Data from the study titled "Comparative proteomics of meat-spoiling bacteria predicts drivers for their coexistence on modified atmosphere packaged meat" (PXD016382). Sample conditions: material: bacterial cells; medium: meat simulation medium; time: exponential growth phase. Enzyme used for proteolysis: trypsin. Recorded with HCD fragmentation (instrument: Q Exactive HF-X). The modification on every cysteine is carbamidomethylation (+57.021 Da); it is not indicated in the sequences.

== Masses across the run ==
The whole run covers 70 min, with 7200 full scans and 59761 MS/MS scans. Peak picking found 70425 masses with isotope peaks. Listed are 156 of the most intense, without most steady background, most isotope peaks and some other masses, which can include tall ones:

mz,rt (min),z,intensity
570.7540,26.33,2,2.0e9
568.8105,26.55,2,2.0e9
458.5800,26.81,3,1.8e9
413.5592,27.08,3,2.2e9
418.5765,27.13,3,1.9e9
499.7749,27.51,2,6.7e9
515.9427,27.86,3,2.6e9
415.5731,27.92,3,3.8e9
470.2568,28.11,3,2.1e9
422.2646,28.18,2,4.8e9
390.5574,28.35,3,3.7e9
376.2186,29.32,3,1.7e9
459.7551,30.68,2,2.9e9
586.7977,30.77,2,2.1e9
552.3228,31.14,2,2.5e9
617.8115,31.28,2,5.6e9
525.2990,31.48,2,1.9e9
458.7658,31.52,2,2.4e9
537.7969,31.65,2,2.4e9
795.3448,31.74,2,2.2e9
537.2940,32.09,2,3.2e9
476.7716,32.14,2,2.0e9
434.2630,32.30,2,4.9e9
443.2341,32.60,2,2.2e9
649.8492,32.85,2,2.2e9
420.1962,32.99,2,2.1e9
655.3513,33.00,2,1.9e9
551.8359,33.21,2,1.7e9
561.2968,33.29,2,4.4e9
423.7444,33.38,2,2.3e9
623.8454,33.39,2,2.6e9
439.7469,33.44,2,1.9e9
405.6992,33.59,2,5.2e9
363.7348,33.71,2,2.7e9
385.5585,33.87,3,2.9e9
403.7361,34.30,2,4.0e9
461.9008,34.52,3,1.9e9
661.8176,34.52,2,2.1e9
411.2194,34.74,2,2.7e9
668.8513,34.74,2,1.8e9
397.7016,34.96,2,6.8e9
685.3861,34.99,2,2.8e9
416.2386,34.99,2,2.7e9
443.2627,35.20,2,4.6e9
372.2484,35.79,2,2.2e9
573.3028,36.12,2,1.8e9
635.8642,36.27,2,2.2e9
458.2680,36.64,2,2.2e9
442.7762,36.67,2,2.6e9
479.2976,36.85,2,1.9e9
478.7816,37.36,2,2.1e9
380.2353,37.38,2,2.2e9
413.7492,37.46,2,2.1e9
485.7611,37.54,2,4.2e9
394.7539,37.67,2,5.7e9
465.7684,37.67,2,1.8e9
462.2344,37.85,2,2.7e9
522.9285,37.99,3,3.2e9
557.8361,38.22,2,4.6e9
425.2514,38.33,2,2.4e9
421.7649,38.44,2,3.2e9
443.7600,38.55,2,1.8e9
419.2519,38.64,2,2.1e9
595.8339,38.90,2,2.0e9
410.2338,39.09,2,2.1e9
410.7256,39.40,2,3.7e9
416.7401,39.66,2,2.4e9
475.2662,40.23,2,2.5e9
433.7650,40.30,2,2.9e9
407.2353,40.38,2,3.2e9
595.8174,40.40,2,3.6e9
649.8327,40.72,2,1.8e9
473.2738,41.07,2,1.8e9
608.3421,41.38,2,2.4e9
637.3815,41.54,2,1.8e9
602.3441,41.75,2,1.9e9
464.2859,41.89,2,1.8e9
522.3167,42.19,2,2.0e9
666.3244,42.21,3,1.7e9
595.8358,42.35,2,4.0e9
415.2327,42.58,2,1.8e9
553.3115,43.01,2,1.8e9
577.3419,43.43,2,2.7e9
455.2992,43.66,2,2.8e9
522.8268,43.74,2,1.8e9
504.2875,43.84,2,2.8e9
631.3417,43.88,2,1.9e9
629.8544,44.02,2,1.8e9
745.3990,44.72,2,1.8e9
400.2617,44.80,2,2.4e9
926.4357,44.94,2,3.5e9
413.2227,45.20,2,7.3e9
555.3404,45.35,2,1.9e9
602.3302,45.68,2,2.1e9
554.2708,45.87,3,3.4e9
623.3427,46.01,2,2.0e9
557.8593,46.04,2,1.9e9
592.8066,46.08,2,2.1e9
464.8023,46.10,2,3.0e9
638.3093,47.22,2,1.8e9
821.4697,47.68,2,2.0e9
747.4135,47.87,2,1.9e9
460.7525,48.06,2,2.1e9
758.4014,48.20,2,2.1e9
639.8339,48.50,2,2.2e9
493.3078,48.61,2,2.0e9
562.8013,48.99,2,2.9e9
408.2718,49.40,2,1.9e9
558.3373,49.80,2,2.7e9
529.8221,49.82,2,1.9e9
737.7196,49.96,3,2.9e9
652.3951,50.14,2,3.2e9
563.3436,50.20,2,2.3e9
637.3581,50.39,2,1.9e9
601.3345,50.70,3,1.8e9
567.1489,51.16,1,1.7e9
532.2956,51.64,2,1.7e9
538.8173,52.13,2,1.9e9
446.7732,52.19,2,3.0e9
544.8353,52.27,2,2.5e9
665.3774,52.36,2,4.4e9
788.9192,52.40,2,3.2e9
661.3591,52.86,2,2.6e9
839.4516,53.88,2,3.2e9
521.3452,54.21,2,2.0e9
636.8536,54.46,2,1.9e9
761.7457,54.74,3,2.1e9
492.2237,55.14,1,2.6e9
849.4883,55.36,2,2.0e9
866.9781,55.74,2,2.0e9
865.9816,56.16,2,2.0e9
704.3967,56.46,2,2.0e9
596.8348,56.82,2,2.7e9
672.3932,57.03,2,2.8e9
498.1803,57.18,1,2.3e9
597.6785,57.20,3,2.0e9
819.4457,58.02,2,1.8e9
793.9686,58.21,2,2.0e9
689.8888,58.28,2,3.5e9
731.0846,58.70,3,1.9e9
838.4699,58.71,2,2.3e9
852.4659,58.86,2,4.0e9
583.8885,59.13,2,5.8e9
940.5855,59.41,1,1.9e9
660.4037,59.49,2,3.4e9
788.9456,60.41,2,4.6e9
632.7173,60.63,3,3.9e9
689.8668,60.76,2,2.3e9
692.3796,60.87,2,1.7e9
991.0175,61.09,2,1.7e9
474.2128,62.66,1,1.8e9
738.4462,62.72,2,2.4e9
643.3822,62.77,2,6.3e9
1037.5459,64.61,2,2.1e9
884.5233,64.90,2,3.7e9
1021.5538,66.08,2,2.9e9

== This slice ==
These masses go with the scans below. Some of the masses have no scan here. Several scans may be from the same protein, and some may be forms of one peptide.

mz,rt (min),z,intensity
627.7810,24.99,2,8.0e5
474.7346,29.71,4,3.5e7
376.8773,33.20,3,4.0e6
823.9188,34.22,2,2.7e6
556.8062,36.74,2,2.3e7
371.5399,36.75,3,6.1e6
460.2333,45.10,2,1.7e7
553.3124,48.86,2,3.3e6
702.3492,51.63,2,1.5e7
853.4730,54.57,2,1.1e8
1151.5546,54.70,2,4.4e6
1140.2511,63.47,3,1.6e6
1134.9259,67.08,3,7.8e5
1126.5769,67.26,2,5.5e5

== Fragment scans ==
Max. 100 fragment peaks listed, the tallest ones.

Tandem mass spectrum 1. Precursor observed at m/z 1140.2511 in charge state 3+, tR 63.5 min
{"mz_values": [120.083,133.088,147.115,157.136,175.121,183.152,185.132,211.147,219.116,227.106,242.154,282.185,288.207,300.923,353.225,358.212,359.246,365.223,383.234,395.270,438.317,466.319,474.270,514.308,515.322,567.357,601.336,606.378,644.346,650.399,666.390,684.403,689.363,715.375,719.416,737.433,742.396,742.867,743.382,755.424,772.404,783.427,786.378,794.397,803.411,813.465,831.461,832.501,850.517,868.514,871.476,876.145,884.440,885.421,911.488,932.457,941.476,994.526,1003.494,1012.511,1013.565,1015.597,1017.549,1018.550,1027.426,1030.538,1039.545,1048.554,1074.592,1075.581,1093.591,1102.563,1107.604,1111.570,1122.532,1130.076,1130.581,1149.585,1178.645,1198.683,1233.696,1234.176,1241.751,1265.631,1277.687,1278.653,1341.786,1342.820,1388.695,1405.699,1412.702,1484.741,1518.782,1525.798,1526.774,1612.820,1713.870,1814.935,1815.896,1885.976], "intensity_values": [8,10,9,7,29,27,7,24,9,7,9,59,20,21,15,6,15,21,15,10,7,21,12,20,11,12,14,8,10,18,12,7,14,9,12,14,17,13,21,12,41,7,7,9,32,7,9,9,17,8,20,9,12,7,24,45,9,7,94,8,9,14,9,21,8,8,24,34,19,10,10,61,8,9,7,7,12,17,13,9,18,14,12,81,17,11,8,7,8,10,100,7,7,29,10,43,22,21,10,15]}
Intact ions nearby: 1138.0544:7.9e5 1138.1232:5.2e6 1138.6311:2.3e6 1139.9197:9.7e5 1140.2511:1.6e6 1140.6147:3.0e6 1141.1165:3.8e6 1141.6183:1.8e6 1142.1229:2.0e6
Assignments:
  120.08 immonium F
  175.12 y1
  288.21 y2
  514.31 y4
  601.34 y5
  715.38 y6
  742.87 b12++
  755.42 a6
  772.40 y7
  783.43 b6
  786.38 b13++
  871.48 y8
  884.44 b15-H2O++
  911.49 b7
  941.48 b16-NH3++
  1018.55 y9
  1107.60 b9
  1149.59 y10
  1388.70 y12-NH3
  1405.70 y12
  1518.78 y13
  1612.82 b28-H2O++
Potential peptides:
* IHYLQQQPVM[Oxidation]DDSLTIIQQMFVGNSPELR selected as M+2 (confidence 98%)
Source protein: ABC transporter ATP-binding protein (BTBSAS_140015, A0A1D2LAS6)

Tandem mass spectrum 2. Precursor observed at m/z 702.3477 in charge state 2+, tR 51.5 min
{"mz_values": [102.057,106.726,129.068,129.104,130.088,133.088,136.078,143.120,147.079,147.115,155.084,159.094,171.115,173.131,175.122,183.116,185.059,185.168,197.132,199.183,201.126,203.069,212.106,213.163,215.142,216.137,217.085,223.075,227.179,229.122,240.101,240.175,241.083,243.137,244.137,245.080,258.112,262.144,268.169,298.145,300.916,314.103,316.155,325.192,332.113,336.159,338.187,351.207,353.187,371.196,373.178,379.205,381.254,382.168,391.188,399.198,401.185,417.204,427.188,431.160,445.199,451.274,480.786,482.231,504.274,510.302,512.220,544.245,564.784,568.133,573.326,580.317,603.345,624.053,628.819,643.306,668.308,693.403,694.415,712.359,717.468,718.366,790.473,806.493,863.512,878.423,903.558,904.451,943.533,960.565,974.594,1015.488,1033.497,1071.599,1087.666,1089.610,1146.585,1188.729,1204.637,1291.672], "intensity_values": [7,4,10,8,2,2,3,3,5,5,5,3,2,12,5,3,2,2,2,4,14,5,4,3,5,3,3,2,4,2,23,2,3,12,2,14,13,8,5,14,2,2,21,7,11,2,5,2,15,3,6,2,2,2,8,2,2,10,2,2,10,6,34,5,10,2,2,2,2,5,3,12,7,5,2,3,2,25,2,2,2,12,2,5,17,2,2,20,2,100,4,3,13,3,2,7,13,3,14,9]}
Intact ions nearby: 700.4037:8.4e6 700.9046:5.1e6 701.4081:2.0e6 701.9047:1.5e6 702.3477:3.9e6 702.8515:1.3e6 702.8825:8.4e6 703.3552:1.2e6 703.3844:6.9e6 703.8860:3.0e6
Assignments:
  102.06 a1
  129.10 y1-H2O
  130.09 y1-NH3
  147.12 y1
  159.09 immonium W
  240.10 b2-H2O
  241.08 b2-NH3
  258.11 b2
  262.14 y2
  353.19 b3-H2O
  371.20 b3
  373.18 y3-H2O
  391.19 y3
  401.19 internal-WDV
  431.16 internal-EWD
  482.23 b4-H2O
  504.27 y4
  544.25 internal-LEWD
  564.78 y9-H2O++
  603.35 y5
  628.82 y10-H2O++
  668.31 b5-H2O
  718.37 y6
  904.45 y7
  1015.49 y8-H2O
  1033.50 y8
  1146.59 y9
Potential peptides:
* EQLEWDVIEDK (confidence 99%)
Source protein: ABC transporter ATP-binding protein (BTBSAS_140015, A0A1D2LAS6)
Probably mixed in: LSDEPGIIEIYR (2+, m/z 702.88): y1 175.12, b2 201.13, b3 316.16, y2 338.19, b4 445.20, y3 451.27, y4 580.32, y5 693.40, b7 712.36, y6 806.49, y7 863.51, y8 960.57, y9 1089.61, y10 1204.64, y11 1291.67

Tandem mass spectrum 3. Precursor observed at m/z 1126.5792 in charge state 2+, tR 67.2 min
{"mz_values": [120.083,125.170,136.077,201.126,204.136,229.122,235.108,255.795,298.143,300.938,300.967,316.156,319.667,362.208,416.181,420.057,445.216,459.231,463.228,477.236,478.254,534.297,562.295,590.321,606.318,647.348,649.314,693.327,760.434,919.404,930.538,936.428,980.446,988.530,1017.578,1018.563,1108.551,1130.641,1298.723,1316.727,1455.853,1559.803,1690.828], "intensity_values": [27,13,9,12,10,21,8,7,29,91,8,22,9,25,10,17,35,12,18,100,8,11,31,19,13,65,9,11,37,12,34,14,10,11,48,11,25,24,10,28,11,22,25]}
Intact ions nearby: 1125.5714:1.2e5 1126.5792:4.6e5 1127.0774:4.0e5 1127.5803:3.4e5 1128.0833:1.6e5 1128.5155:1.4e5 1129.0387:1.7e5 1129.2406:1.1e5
Assignments:
  120.08 immonium F
  201.13 a2
  204.14 y2
  229.12 b2
  298.14 b3-H2O
  316.16 b3
  362.21 y4
  445.22 b4-H2O
  459.23 y5-H2O
  463.23 b4
  477.24 y5
  534.30 a5
  562.30 b5
  590.32 y6
  647.35 y7
  693.33 b6
  760.43 y8
  919.40 b8-NH3
  930.54 y10
  936.43 b8
  1017.58 y11
  1130.64 y12
  1298.72 y14-H2O
  1316.73 y14
  1559.80 y16
  1690.83 y17
Potential peptides:
* DLSFVMNEGEISGLLGIN[Deamidated]GTGK (confidence 99%)
Source protein: ABC transporter ATP-binding protein (BTBSAS_140015, A0A1D2LAS6)

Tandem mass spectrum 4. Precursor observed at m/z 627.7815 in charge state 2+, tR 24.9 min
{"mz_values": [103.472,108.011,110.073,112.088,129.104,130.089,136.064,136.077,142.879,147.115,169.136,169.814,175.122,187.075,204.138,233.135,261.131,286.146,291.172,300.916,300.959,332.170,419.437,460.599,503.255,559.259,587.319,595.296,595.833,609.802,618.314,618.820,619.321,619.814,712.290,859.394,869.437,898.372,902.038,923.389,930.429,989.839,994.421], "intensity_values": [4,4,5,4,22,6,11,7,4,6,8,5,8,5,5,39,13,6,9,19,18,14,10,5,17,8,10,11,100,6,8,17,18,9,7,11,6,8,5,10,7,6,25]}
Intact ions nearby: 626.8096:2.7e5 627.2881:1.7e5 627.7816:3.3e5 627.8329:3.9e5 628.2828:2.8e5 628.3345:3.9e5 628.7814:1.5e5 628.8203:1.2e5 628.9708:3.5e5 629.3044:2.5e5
Assignments:
  129.10 y1-H2O
  130.09 y1-NH3
  147.12 y1
  204.14 y2
  233.14 a2
  261.13 b2
  291.17 y3
  332.17 b3
  503.26 y5
  859.39 y9-CH4SO
  923.39 y9
  930.43 y10-CH4SO
  994.42 y10
Potential peptides:
* M[Oxidation]IAGM[Oxidation]DTPDSGK (confidence 99%)
Source protein: ABC transporter ATP-binding protein (BTBSAS_140015, A0A1D2LAS6)

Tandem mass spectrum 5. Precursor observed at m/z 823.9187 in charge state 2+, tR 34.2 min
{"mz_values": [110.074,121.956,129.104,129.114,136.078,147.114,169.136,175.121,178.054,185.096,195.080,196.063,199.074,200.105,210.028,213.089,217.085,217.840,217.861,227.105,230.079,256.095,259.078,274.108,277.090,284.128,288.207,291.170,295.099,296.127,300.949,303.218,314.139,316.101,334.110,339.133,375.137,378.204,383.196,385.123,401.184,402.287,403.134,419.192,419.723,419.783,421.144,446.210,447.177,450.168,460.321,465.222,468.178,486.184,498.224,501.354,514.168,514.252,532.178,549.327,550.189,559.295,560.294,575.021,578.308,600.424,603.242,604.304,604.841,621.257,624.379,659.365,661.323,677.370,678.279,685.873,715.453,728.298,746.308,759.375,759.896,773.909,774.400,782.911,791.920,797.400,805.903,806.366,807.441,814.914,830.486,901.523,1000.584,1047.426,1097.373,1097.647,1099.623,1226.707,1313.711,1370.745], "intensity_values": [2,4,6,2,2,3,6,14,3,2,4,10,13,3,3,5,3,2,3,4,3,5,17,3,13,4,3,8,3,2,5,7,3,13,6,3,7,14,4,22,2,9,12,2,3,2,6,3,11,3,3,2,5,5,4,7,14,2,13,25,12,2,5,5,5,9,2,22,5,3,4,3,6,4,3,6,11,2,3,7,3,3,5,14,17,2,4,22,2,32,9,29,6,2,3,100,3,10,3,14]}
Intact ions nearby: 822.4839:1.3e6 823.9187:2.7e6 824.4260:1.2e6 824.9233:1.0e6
Assignments:
  129.11 immonium R
  175.12 y1
  199.07 internal-SE-H2O
  213.09 b2-CH4SO
  217.09 internal-SE
  227.11 internal-EP
  256.10 internal-GSE-H2O
  259.08 b2-H2O
  274.11 internal-GSE
  277.09 b2
  296.13 internal-SEP-H2O
  303.22 y2
  314.14 internal-SEP
  316.10 b3-H2O
  334.11 b3
  383.20 internal-PVAD
  402.29 y3
  403.13 b4-H2O
  421.14 b4
  498.22 internal-PVADD
  501.35 y4
  532.18 b5-H2O
  549.33 y10++
  550.19 b5
  600.42 y5
  604.84 y11-H2O++
  677.37 y13-NH3++
  685.87 y13++
  715.45 y6
  728.30 b7-H2O
  746.31 b7
  791.92 precursor-CH4SO++
  814.91 precursor-H2O++
  830.49 y7
  901.52 y8
  1000.58 y9
  1097.65 y10
  1226.71 y11
  1313.71 y12
  1370.75 y13
Potential peptides:
* EM[Oxidation]GSEPVADDVVVKR (confidence 99%)
Source protein: Chorismate synthase (aroC, A0A1D2LVS9)

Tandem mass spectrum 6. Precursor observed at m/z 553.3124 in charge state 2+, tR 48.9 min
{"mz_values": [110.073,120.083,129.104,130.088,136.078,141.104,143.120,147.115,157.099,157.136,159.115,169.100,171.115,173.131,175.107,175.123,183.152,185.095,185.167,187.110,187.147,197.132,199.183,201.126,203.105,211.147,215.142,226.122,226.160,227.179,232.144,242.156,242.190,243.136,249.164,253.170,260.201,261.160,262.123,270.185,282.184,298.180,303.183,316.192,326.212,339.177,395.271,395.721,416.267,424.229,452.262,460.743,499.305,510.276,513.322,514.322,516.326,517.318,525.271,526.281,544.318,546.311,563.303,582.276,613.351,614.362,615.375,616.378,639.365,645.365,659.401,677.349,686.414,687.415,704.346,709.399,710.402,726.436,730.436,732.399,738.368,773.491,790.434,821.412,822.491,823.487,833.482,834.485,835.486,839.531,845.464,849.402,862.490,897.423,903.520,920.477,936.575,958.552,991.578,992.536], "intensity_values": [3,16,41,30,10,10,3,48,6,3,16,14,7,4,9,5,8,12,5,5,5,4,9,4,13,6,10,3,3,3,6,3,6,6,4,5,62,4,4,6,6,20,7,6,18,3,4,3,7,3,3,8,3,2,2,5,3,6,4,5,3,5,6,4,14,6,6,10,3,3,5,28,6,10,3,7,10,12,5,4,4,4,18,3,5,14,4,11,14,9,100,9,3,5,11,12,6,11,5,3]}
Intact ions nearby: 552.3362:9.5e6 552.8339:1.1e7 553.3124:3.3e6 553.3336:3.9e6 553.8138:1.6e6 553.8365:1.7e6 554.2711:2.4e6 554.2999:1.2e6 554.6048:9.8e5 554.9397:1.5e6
Assignments:
  175.11 a2
  175.12 y1
  185.10 b2-H2O
  203.11 b2
  232.14 y2
  298.18 b3-H2O
  303.18 y3
  316.19 b3
  339.18 y6++
  395.72 y7++
  416.27 y4
  452.26 y8++
  499.31 y5-CH4SO
  563.30 y5
  613.35 y6-CH4SO
  677.35 y6
  726.44 y7-CH4SO
  790.43 y7
  903.52 y8
Potential peptides:
* TTLLNM[Oxidation]LAGR (confidence 99%)
Source protein: ABC transporter ATP-binding protein (BTBSAS_140015, A0A1D2LAS6)

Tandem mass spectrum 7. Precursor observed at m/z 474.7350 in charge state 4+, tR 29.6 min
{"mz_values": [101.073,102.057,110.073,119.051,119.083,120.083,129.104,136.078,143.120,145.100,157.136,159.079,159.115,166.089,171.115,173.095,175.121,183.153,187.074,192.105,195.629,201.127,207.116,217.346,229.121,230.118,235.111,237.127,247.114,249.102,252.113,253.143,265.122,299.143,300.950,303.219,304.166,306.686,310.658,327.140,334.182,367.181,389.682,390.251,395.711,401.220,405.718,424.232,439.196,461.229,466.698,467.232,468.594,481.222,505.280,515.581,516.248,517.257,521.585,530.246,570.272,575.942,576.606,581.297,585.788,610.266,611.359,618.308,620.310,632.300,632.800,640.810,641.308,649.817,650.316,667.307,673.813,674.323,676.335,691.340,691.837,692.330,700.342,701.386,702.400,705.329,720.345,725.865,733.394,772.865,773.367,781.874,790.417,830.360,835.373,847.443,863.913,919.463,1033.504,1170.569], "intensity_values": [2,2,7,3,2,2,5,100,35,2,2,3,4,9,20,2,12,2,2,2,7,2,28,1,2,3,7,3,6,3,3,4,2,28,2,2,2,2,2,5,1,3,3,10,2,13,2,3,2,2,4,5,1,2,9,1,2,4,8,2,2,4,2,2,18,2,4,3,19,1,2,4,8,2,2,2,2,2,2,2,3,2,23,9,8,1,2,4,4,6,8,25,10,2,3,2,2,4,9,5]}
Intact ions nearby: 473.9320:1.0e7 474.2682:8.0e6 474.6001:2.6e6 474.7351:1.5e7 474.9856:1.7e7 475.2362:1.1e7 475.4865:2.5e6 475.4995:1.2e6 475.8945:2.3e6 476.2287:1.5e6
Assignments:
  101.07 immonium Q
  102.06 immonium E
  110.07 immonium H
  136.08 immonium Y
  143.12 a2
  159.08 internal-EG-CO
  171.12 b2
  175.12 y1
  187.07 internal-EG
  195.63 y3++
  201.13 internal-LD-CO
  207.12 internal-AY-CO
  229.12 internal-LD
  230.12 internal-TQ
  235.11 internal-AY
  237.13 internal-YT-CO
  252.11 internal-HN
  253.14 y4++
  265.12 internal-YT
  299.14 internal-YY-CO
  303.22 y2
  310.66 y5++
  327.14 internal-YY
  334.18 b3
  390.25 y3
  395.71 y7++
  467.23 y12+++
  481.22 internal-TQHN
  505.28 y4
  517.26 y9++
  521.59 y13+++
  530.25 internal-YTQH
  575.94 y14+++
  585.79 y10++
  620.31 y5
  640.81 y11-H2O++
  641.31 y11-NH3++
  649.82 y11++
  650.32 y11++ isotope
  691.34 y12-H2O++
  700.34 y12++
  733.39 y6
  772.87 y13-H2O++
  773.37 y13-NH3++
  781.87 y13++
  790.42 y7
  919.46 y8
  1033.50 y9
  1170.57 y10
Potential peptides:
* VAYYTQHNEGLDDSKR (confidence 99%)
Source protein: ABC transporter ATP-binding protein (BTBSAS_140015, A0A1D2LAS6)

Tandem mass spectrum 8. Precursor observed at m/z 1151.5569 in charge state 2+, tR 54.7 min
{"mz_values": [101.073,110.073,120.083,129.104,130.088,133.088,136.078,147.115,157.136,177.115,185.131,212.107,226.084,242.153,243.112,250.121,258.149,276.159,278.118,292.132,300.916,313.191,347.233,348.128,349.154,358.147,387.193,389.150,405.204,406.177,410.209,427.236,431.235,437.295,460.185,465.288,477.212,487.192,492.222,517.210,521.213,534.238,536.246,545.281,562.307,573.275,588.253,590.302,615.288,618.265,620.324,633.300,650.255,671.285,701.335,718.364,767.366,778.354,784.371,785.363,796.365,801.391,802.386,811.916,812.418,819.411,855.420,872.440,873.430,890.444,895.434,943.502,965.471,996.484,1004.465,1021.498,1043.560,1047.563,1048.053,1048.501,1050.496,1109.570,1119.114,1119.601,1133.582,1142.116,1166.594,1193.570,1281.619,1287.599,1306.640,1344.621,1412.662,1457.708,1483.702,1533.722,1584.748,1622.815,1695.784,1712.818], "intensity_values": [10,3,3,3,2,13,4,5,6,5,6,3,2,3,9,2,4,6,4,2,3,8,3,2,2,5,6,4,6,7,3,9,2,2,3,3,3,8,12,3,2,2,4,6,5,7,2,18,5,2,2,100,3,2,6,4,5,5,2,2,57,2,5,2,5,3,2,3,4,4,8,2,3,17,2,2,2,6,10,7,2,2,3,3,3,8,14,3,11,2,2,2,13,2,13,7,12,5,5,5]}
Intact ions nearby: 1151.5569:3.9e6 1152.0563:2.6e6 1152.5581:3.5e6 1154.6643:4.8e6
Assignments:
  101.07 immonium Q
  129.10 y1-H2O
  130.09 y1-NH3
  136.08 immonium Y
  147.12 y1
  157.14 a2
  185.13 b2
  242.15 internal-LQ
  243.11 internal-QN
  250.12 internal-NY-CO
  258.15 y2-H2O
  276.16 y2
  278.12 internal-NY
  292.13 internal-YQ
  313.19 b3
  358.15 internal-PME
  387.19 y3-H2O
  405.20 y3
  406.18 internal-QNY
  410.21 b4-NH3
  427.24 b4
  487.19 internal-PMEE
  521.21 internal-YPME
  534.24 internal-QNYQ
  536.25 y4
  562.31 a5
  573.28 b5-NH3
  590.30 b5
  615.29 y5-H2O
  633.30 y5
  701.34 b6-NH3
  718.36 b6
  778.35 y6-H2O
  784.37 y14-NH3++
  796.37 y6
  802.39 b7-NH3
  819.41 b7
  872.44 b8-H2O
  873.43 b8-NH3
  890.44 b8
  895.43 y7
  996.48 y8
  1004.47 b9-NH3
  1021.50 b9
  1050.50 y18-H2O++
  1109.57 y9
  1166.59 y10
  1281.62 y11
  1306.64 b12
  1412.66 y12
  1483.70 y13
  1584.75 y14
  1695.78 y15-NH3
  1712.82 y15
Potential peptides:
* ALQNYQTAMDGLTVYPMEEK (confidence 99%)
Source protein: ABC transporter ATP-binding protein (BTBSAS_140015, A0A1D2LAS6)

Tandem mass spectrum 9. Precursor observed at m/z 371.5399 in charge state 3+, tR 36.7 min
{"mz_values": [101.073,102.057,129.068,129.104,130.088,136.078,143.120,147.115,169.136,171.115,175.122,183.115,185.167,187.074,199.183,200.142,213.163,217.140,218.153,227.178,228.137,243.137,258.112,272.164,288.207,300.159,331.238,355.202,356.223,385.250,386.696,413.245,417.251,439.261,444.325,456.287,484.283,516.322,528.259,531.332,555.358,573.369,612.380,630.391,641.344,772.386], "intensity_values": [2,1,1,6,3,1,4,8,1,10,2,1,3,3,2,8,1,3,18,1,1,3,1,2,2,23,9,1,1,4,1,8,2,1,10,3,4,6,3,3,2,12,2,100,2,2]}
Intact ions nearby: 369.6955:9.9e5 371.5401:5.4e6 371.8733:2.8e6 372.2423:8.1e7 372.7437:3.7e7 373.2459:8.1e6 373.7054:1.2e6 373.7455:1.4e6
Assignments:
  101.07 a2
  129.07 b2
  175.12 y1
  200.14 a3
  228.14 b3
  386.70 y6++
  528.26 y4
  641.34 y5
  772.39 y6
Potential peptides:
* GAVLMITHDR (confidence 90%)
Source protein: ABC transporter ATP-binding protein (BTBSAS_140015, A0A1D2LAS6)

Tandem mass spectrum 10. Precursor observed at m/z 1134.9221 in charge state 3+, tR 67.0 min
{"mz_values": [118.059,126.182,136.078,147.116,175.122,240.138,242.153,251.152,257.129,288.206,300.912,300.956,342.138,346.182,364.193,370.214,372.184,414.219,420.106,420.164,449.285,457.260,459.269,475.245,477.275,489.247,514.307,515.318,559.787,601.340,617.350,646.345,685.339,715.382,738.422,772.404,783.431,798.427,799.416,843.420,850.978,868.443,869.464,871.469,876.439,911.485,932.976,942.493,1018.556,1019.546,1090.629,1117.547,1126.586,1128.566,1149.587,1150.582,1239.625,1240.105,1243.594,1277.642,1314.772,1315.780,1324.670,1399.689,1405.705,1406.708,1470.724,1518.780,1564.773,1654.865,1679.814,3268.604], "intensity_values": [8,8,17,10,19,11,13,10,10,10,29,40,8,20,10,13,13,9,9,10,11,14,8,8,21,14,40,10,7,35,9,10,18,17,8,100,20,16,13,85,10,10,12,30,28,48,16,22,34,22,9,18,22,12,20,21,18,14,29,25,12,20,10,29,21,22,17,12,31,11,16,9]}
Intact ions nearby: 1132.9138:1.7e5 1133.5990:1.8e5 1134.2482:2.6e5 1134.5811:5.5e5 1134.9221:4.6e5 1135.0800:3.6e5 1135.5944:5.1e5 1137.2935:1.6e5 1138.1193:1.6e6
Assignments:
  136.08 immonium Y
  175.12 y1
  251.15 b2
  288.21 y2
  370.21 internal-LQQ
  414.22 b3
  514.31 y4
  601.34 y5
  715.38 y6
  772.40 y7
  783.43 b6
  871.47 y8
  876.44 b15-H2O++
  911.49 b7
  932.98 b16-H2O++
  1018.56 y9
  1126.59 b19++
  1128.57 precursor-NH3+++
  1149.59 y10
  1150.58 y10 isotope
  1277.64 y11
  1405.71 y12
  1406.71 y12 isotope
  1518.78 y13
Potential peptides:
* IHYLQQQPVMDDSLTIIQQMFVGNSPELR selected as M+2 (confidence 99%)
Source protein: ABC transporter ATP-binding protein (BTBSAS_140015, A0A1D2LAS6)

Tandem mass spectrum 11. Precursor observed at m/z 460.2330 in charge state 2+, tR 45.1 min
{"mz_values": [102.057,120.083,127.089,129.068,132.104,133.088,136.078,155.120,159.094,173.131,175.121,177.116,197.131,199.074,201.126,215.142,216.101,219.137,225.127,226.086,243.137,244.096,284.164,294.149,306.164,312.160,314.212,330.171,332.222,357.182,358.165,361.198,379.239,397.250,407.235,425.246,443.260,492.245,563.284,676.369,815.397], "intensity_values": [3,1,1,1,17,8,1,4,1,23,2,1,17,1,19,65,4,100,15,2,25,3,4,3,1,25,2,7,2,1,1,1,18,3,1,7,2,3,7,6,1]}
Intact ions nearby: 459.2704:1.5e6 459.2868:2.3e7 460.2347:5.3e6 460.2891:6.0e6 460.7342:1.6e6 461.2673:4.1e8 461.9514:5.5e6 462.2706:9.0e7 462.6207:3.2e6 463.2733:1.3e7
Assignments:
  102.06 immonium E
  159.09 immonium W
  175.12 y1
  216.10 a2
  226.09 b2-H2O
  244.10 b2
  306.16 y2
  357.18 b3
  492.25 y3
  563.28 y4
  676.37 y5
Potential peptides:
* NELAWMR (confidence 90%)
Source protein: ABC transporter ATP-binding protein (BTBSAS_140015, A0A1D2LAS6)

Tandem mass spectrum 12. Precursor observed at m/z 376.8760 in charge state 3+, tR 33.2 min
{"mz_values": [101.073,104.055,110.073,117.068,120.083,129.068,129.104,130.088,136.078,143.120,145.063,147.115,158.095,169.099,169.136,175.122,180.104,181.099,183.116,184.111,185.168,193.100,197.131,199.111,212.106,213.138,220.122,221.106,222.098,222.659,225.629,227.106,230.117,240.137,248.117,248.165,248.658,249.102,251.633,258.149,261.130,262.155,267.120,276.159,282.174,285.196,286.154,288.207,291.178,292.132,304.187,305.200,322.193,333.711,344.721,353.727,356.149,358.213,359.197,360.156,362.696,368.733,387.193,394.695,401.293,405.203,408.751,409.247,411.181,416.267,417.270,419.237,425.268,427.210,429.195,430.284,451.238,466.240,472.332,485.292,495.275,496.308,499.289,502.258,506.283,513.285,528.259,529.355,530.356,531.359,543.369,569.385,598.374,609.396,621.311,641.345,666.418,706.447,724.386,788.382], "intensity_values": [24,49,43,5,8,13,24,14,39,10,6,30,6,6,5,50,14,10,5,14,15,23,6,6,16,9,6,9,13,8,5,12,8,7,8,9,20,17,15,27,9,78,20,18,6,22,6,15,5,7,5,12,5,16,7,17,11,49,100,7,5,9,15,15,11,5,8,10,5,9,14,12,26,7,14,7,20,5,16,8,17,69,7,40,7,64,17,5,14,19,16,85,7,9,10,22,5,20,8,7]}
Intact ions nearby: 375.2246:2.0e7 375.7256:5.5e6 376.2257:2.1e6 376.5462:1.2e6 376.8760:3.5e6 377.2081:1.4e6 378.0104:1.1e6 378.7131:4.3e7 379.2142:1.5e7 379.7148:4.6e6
Compared with scan 9, the neutral mass is about 16.01 Da heavier. The peaks in common include that scan's b2, y1, y4 and y5. Moved by the same mass, divided by the ion's charge: scan 9's y6 to 788.38, y6++ to 394.70.
Assignments:
  101.07 a2
  104.06 immonium M
  110.07 immonium H
  129.07 b2
  158.10 y1-NH3
  175.12 y1
  362.70 y6-CH4SO++
  394.70 y6++
  419.24 y7-CH4SO++
  427.21 y3
  451.24 y7++
  528.26 y4
  641.35 y5
  724.39 y6-CH4SO
  788.38 y6
Potential peptides:
* GAVLM[Oxidation]ITHDR (confidence 80%)
Source protein: ABC transporter ATP-binding protein (BTBSAS_140015, A0A1D2LAS6), if the peptide is right

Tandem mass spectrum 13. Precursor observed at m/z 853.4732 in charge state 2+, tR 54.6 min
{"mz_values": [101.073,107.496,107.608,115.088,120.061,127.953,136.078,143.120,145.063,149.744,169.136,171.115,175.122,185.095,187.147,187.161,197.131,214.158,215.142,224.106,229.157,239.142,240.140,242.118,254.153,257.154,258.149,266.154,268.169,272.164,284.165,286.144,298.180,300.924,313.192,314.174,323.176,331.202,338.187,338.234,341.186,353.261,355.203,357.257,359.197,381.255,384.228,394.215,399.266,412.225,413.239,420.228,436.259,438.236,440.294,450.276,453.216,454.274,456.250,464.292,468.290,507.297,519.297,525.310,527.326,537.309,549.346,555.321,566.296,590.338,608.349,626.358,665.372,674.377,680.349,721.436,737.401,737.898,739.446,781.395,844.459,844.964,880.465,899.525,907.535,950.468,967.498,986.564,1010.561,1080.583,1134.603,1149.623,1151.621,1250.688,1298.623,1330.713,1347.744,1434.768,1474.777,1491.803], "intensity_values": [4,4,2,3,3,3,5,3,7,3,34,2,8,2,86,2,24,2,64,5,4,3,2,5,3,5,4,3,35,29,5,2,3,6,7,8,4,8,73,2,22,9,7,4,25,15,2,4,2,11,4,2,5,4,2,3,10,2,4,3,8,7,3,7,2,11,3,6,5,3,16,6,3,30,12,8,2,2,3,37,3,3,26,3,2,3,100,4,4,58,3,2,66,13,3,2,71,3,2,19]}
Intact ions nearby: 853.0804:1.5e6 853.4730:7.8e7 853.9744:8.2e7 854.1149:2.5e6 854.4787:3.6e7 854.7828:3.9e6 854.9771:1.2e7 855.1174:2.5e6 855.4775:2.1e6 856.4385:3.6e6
Assignments:
  136.08 immonium Y
  143.12 internal-LG-CO
  145.06 internal-GS
  171.12 internal-LG
  175.12 y1
  185.10 internal-SP
  187.15 a2
  197.13 b2-H2O
  215.14 b2
  224.11 internal-GSP-H2O
  240.14 internal-LGS-H2O
  242.12 internal-GSP
  254.15 b3-H2O
  258.15 internal-LGS
  266.15 internal-SPV-H2O
  268.17 internal-PVA
  272.16 b3
  284.17 internal-SPV
  331.20 a4
  338.19 y2
  341.19 b4-H2O
  355.20 internal-LGSP
  359.20 b4
  381.26 internal-PVAL
  438.24 b5-H2O
  453.22 y3
  456.25 b5
  468.29 internal-PVALS
  527.33 a6
  537.31 b6-H2O
  555.32 b6
  566.30 y4
  608.35 b7-H2O
  626.36 b7
  665.37 y12-H2O++
  674.38 y12++
  680.35 y5
  721.44 b8-H2O
  737.40 y14-H2O++
  737.90 y14-NH3++
  739.45 b8
  781.40 y6
  844.46 precursor-H2O++
  844.96 precursor-NH3++
  880.47 y7
  907.54 b10-H2O
  950.47 y8-NH3
  967.50 y8
  1080.58 y9
  1134.60 y10-NH3
  1151.62 y10
  1250.69 y11
  1330.71 y12-NH3
  1347.74 y12
  1434.77 y13
  1474.78 y14-NH3
  1491.80 y14
Potential peptides:
* TLGSPVALSVTNLDYR (confidence 99%)
Source protein: Chorismate synthase (aroC, A0A1D2LVS9)
Probably mixed in: SSIDETHPQFVGIYSGALTAEPLK (3+, m/z 854.11): y3 357.26, y10 986.56, y11 1149.62, b12 1298.62

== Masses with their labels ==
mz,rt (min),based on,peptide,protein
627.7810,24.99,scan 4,M[Oxidation]IAGM[Oxidation]DTPDSGK,ABC transporter ATP-binding protein (A0A1D2LAS6)
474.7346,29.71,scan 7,VAYYTQHNEGLDDSKR,ABC transporter ATP-binding protein (A0A1D2LAS6)
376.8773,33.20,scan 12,GAVLM[Oxidation]ITHDR (uncertain),"ABC transporter ATP-binding protein (A0A1D2LAS6), if the peptide is right"
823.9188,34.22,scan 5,EM[Oxidation]GSEPVADDVVVKR,aroC
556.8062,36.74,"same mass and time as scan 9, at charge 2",GAVLMITHDR,ABC transporter ATP-binding protein (A0A1D2LAS6)
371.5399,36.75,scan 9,GAVLMITHDR,ABC transporter ATP-binding protein (A0A1D2LAS6)
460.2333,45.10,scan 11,NELAWMR,ABC transporter ATP-binding protein (A0A1D2LAS6)
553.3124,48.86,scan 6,TTLLNM[Oxidation]LAGR,ABC transporter ATP-binding protein (A0A1D2LAS6)
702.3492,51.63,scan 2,EQLEWDVIEDK,ABC transporter ATP-binding protein (A0A1D2LAS6)
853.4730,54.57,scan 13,TLGSPVALSVTNLDYR,aroC
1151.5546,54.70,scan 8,ALQNYQTAMDGLTVYPMEEK,ABC transporter ATP-binding protein (A0A1D2LAS6)
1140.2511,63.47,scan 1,IHYLQQQPVM[Oxidation]DDSLTIIQQMFVGNSPELR selected as M+2,ABC transporter ATP-binding protein (A0A1D2LAS6)
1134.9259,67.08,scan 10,IHYLQQQPVMDDSLTIIQQMFVGNSPELR selected as M+2,ABC transporter ATP-binding protein (A0A1D2LAS6)
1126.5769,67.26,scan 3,DLSFVMNEGEISGLLGIN[Deamidated]GTGK,ABC transporter ATP-binding protein (A0A1D2LAS6)

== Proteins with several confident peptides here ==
- Scans 1, 2, 3, 4, 6, 7, 8, 9, 10 and 11: 9 peptides of ABC transporter ATP-binding protein (BTBSAS_140015, A0A1D2LAS6). These scans cover residues 21-42, 48-59, 68-116, 206-215, 267-273, 359-368, 384-399 and 567-577 of its 632 residues. Scan 12 may belong here too.
- Scans 5 and 13: 2 peptides of Chorismate synthase (aroC, A0A1D2LVS9). These scans cover residues 67-82 and 87-101 of its 389 residues.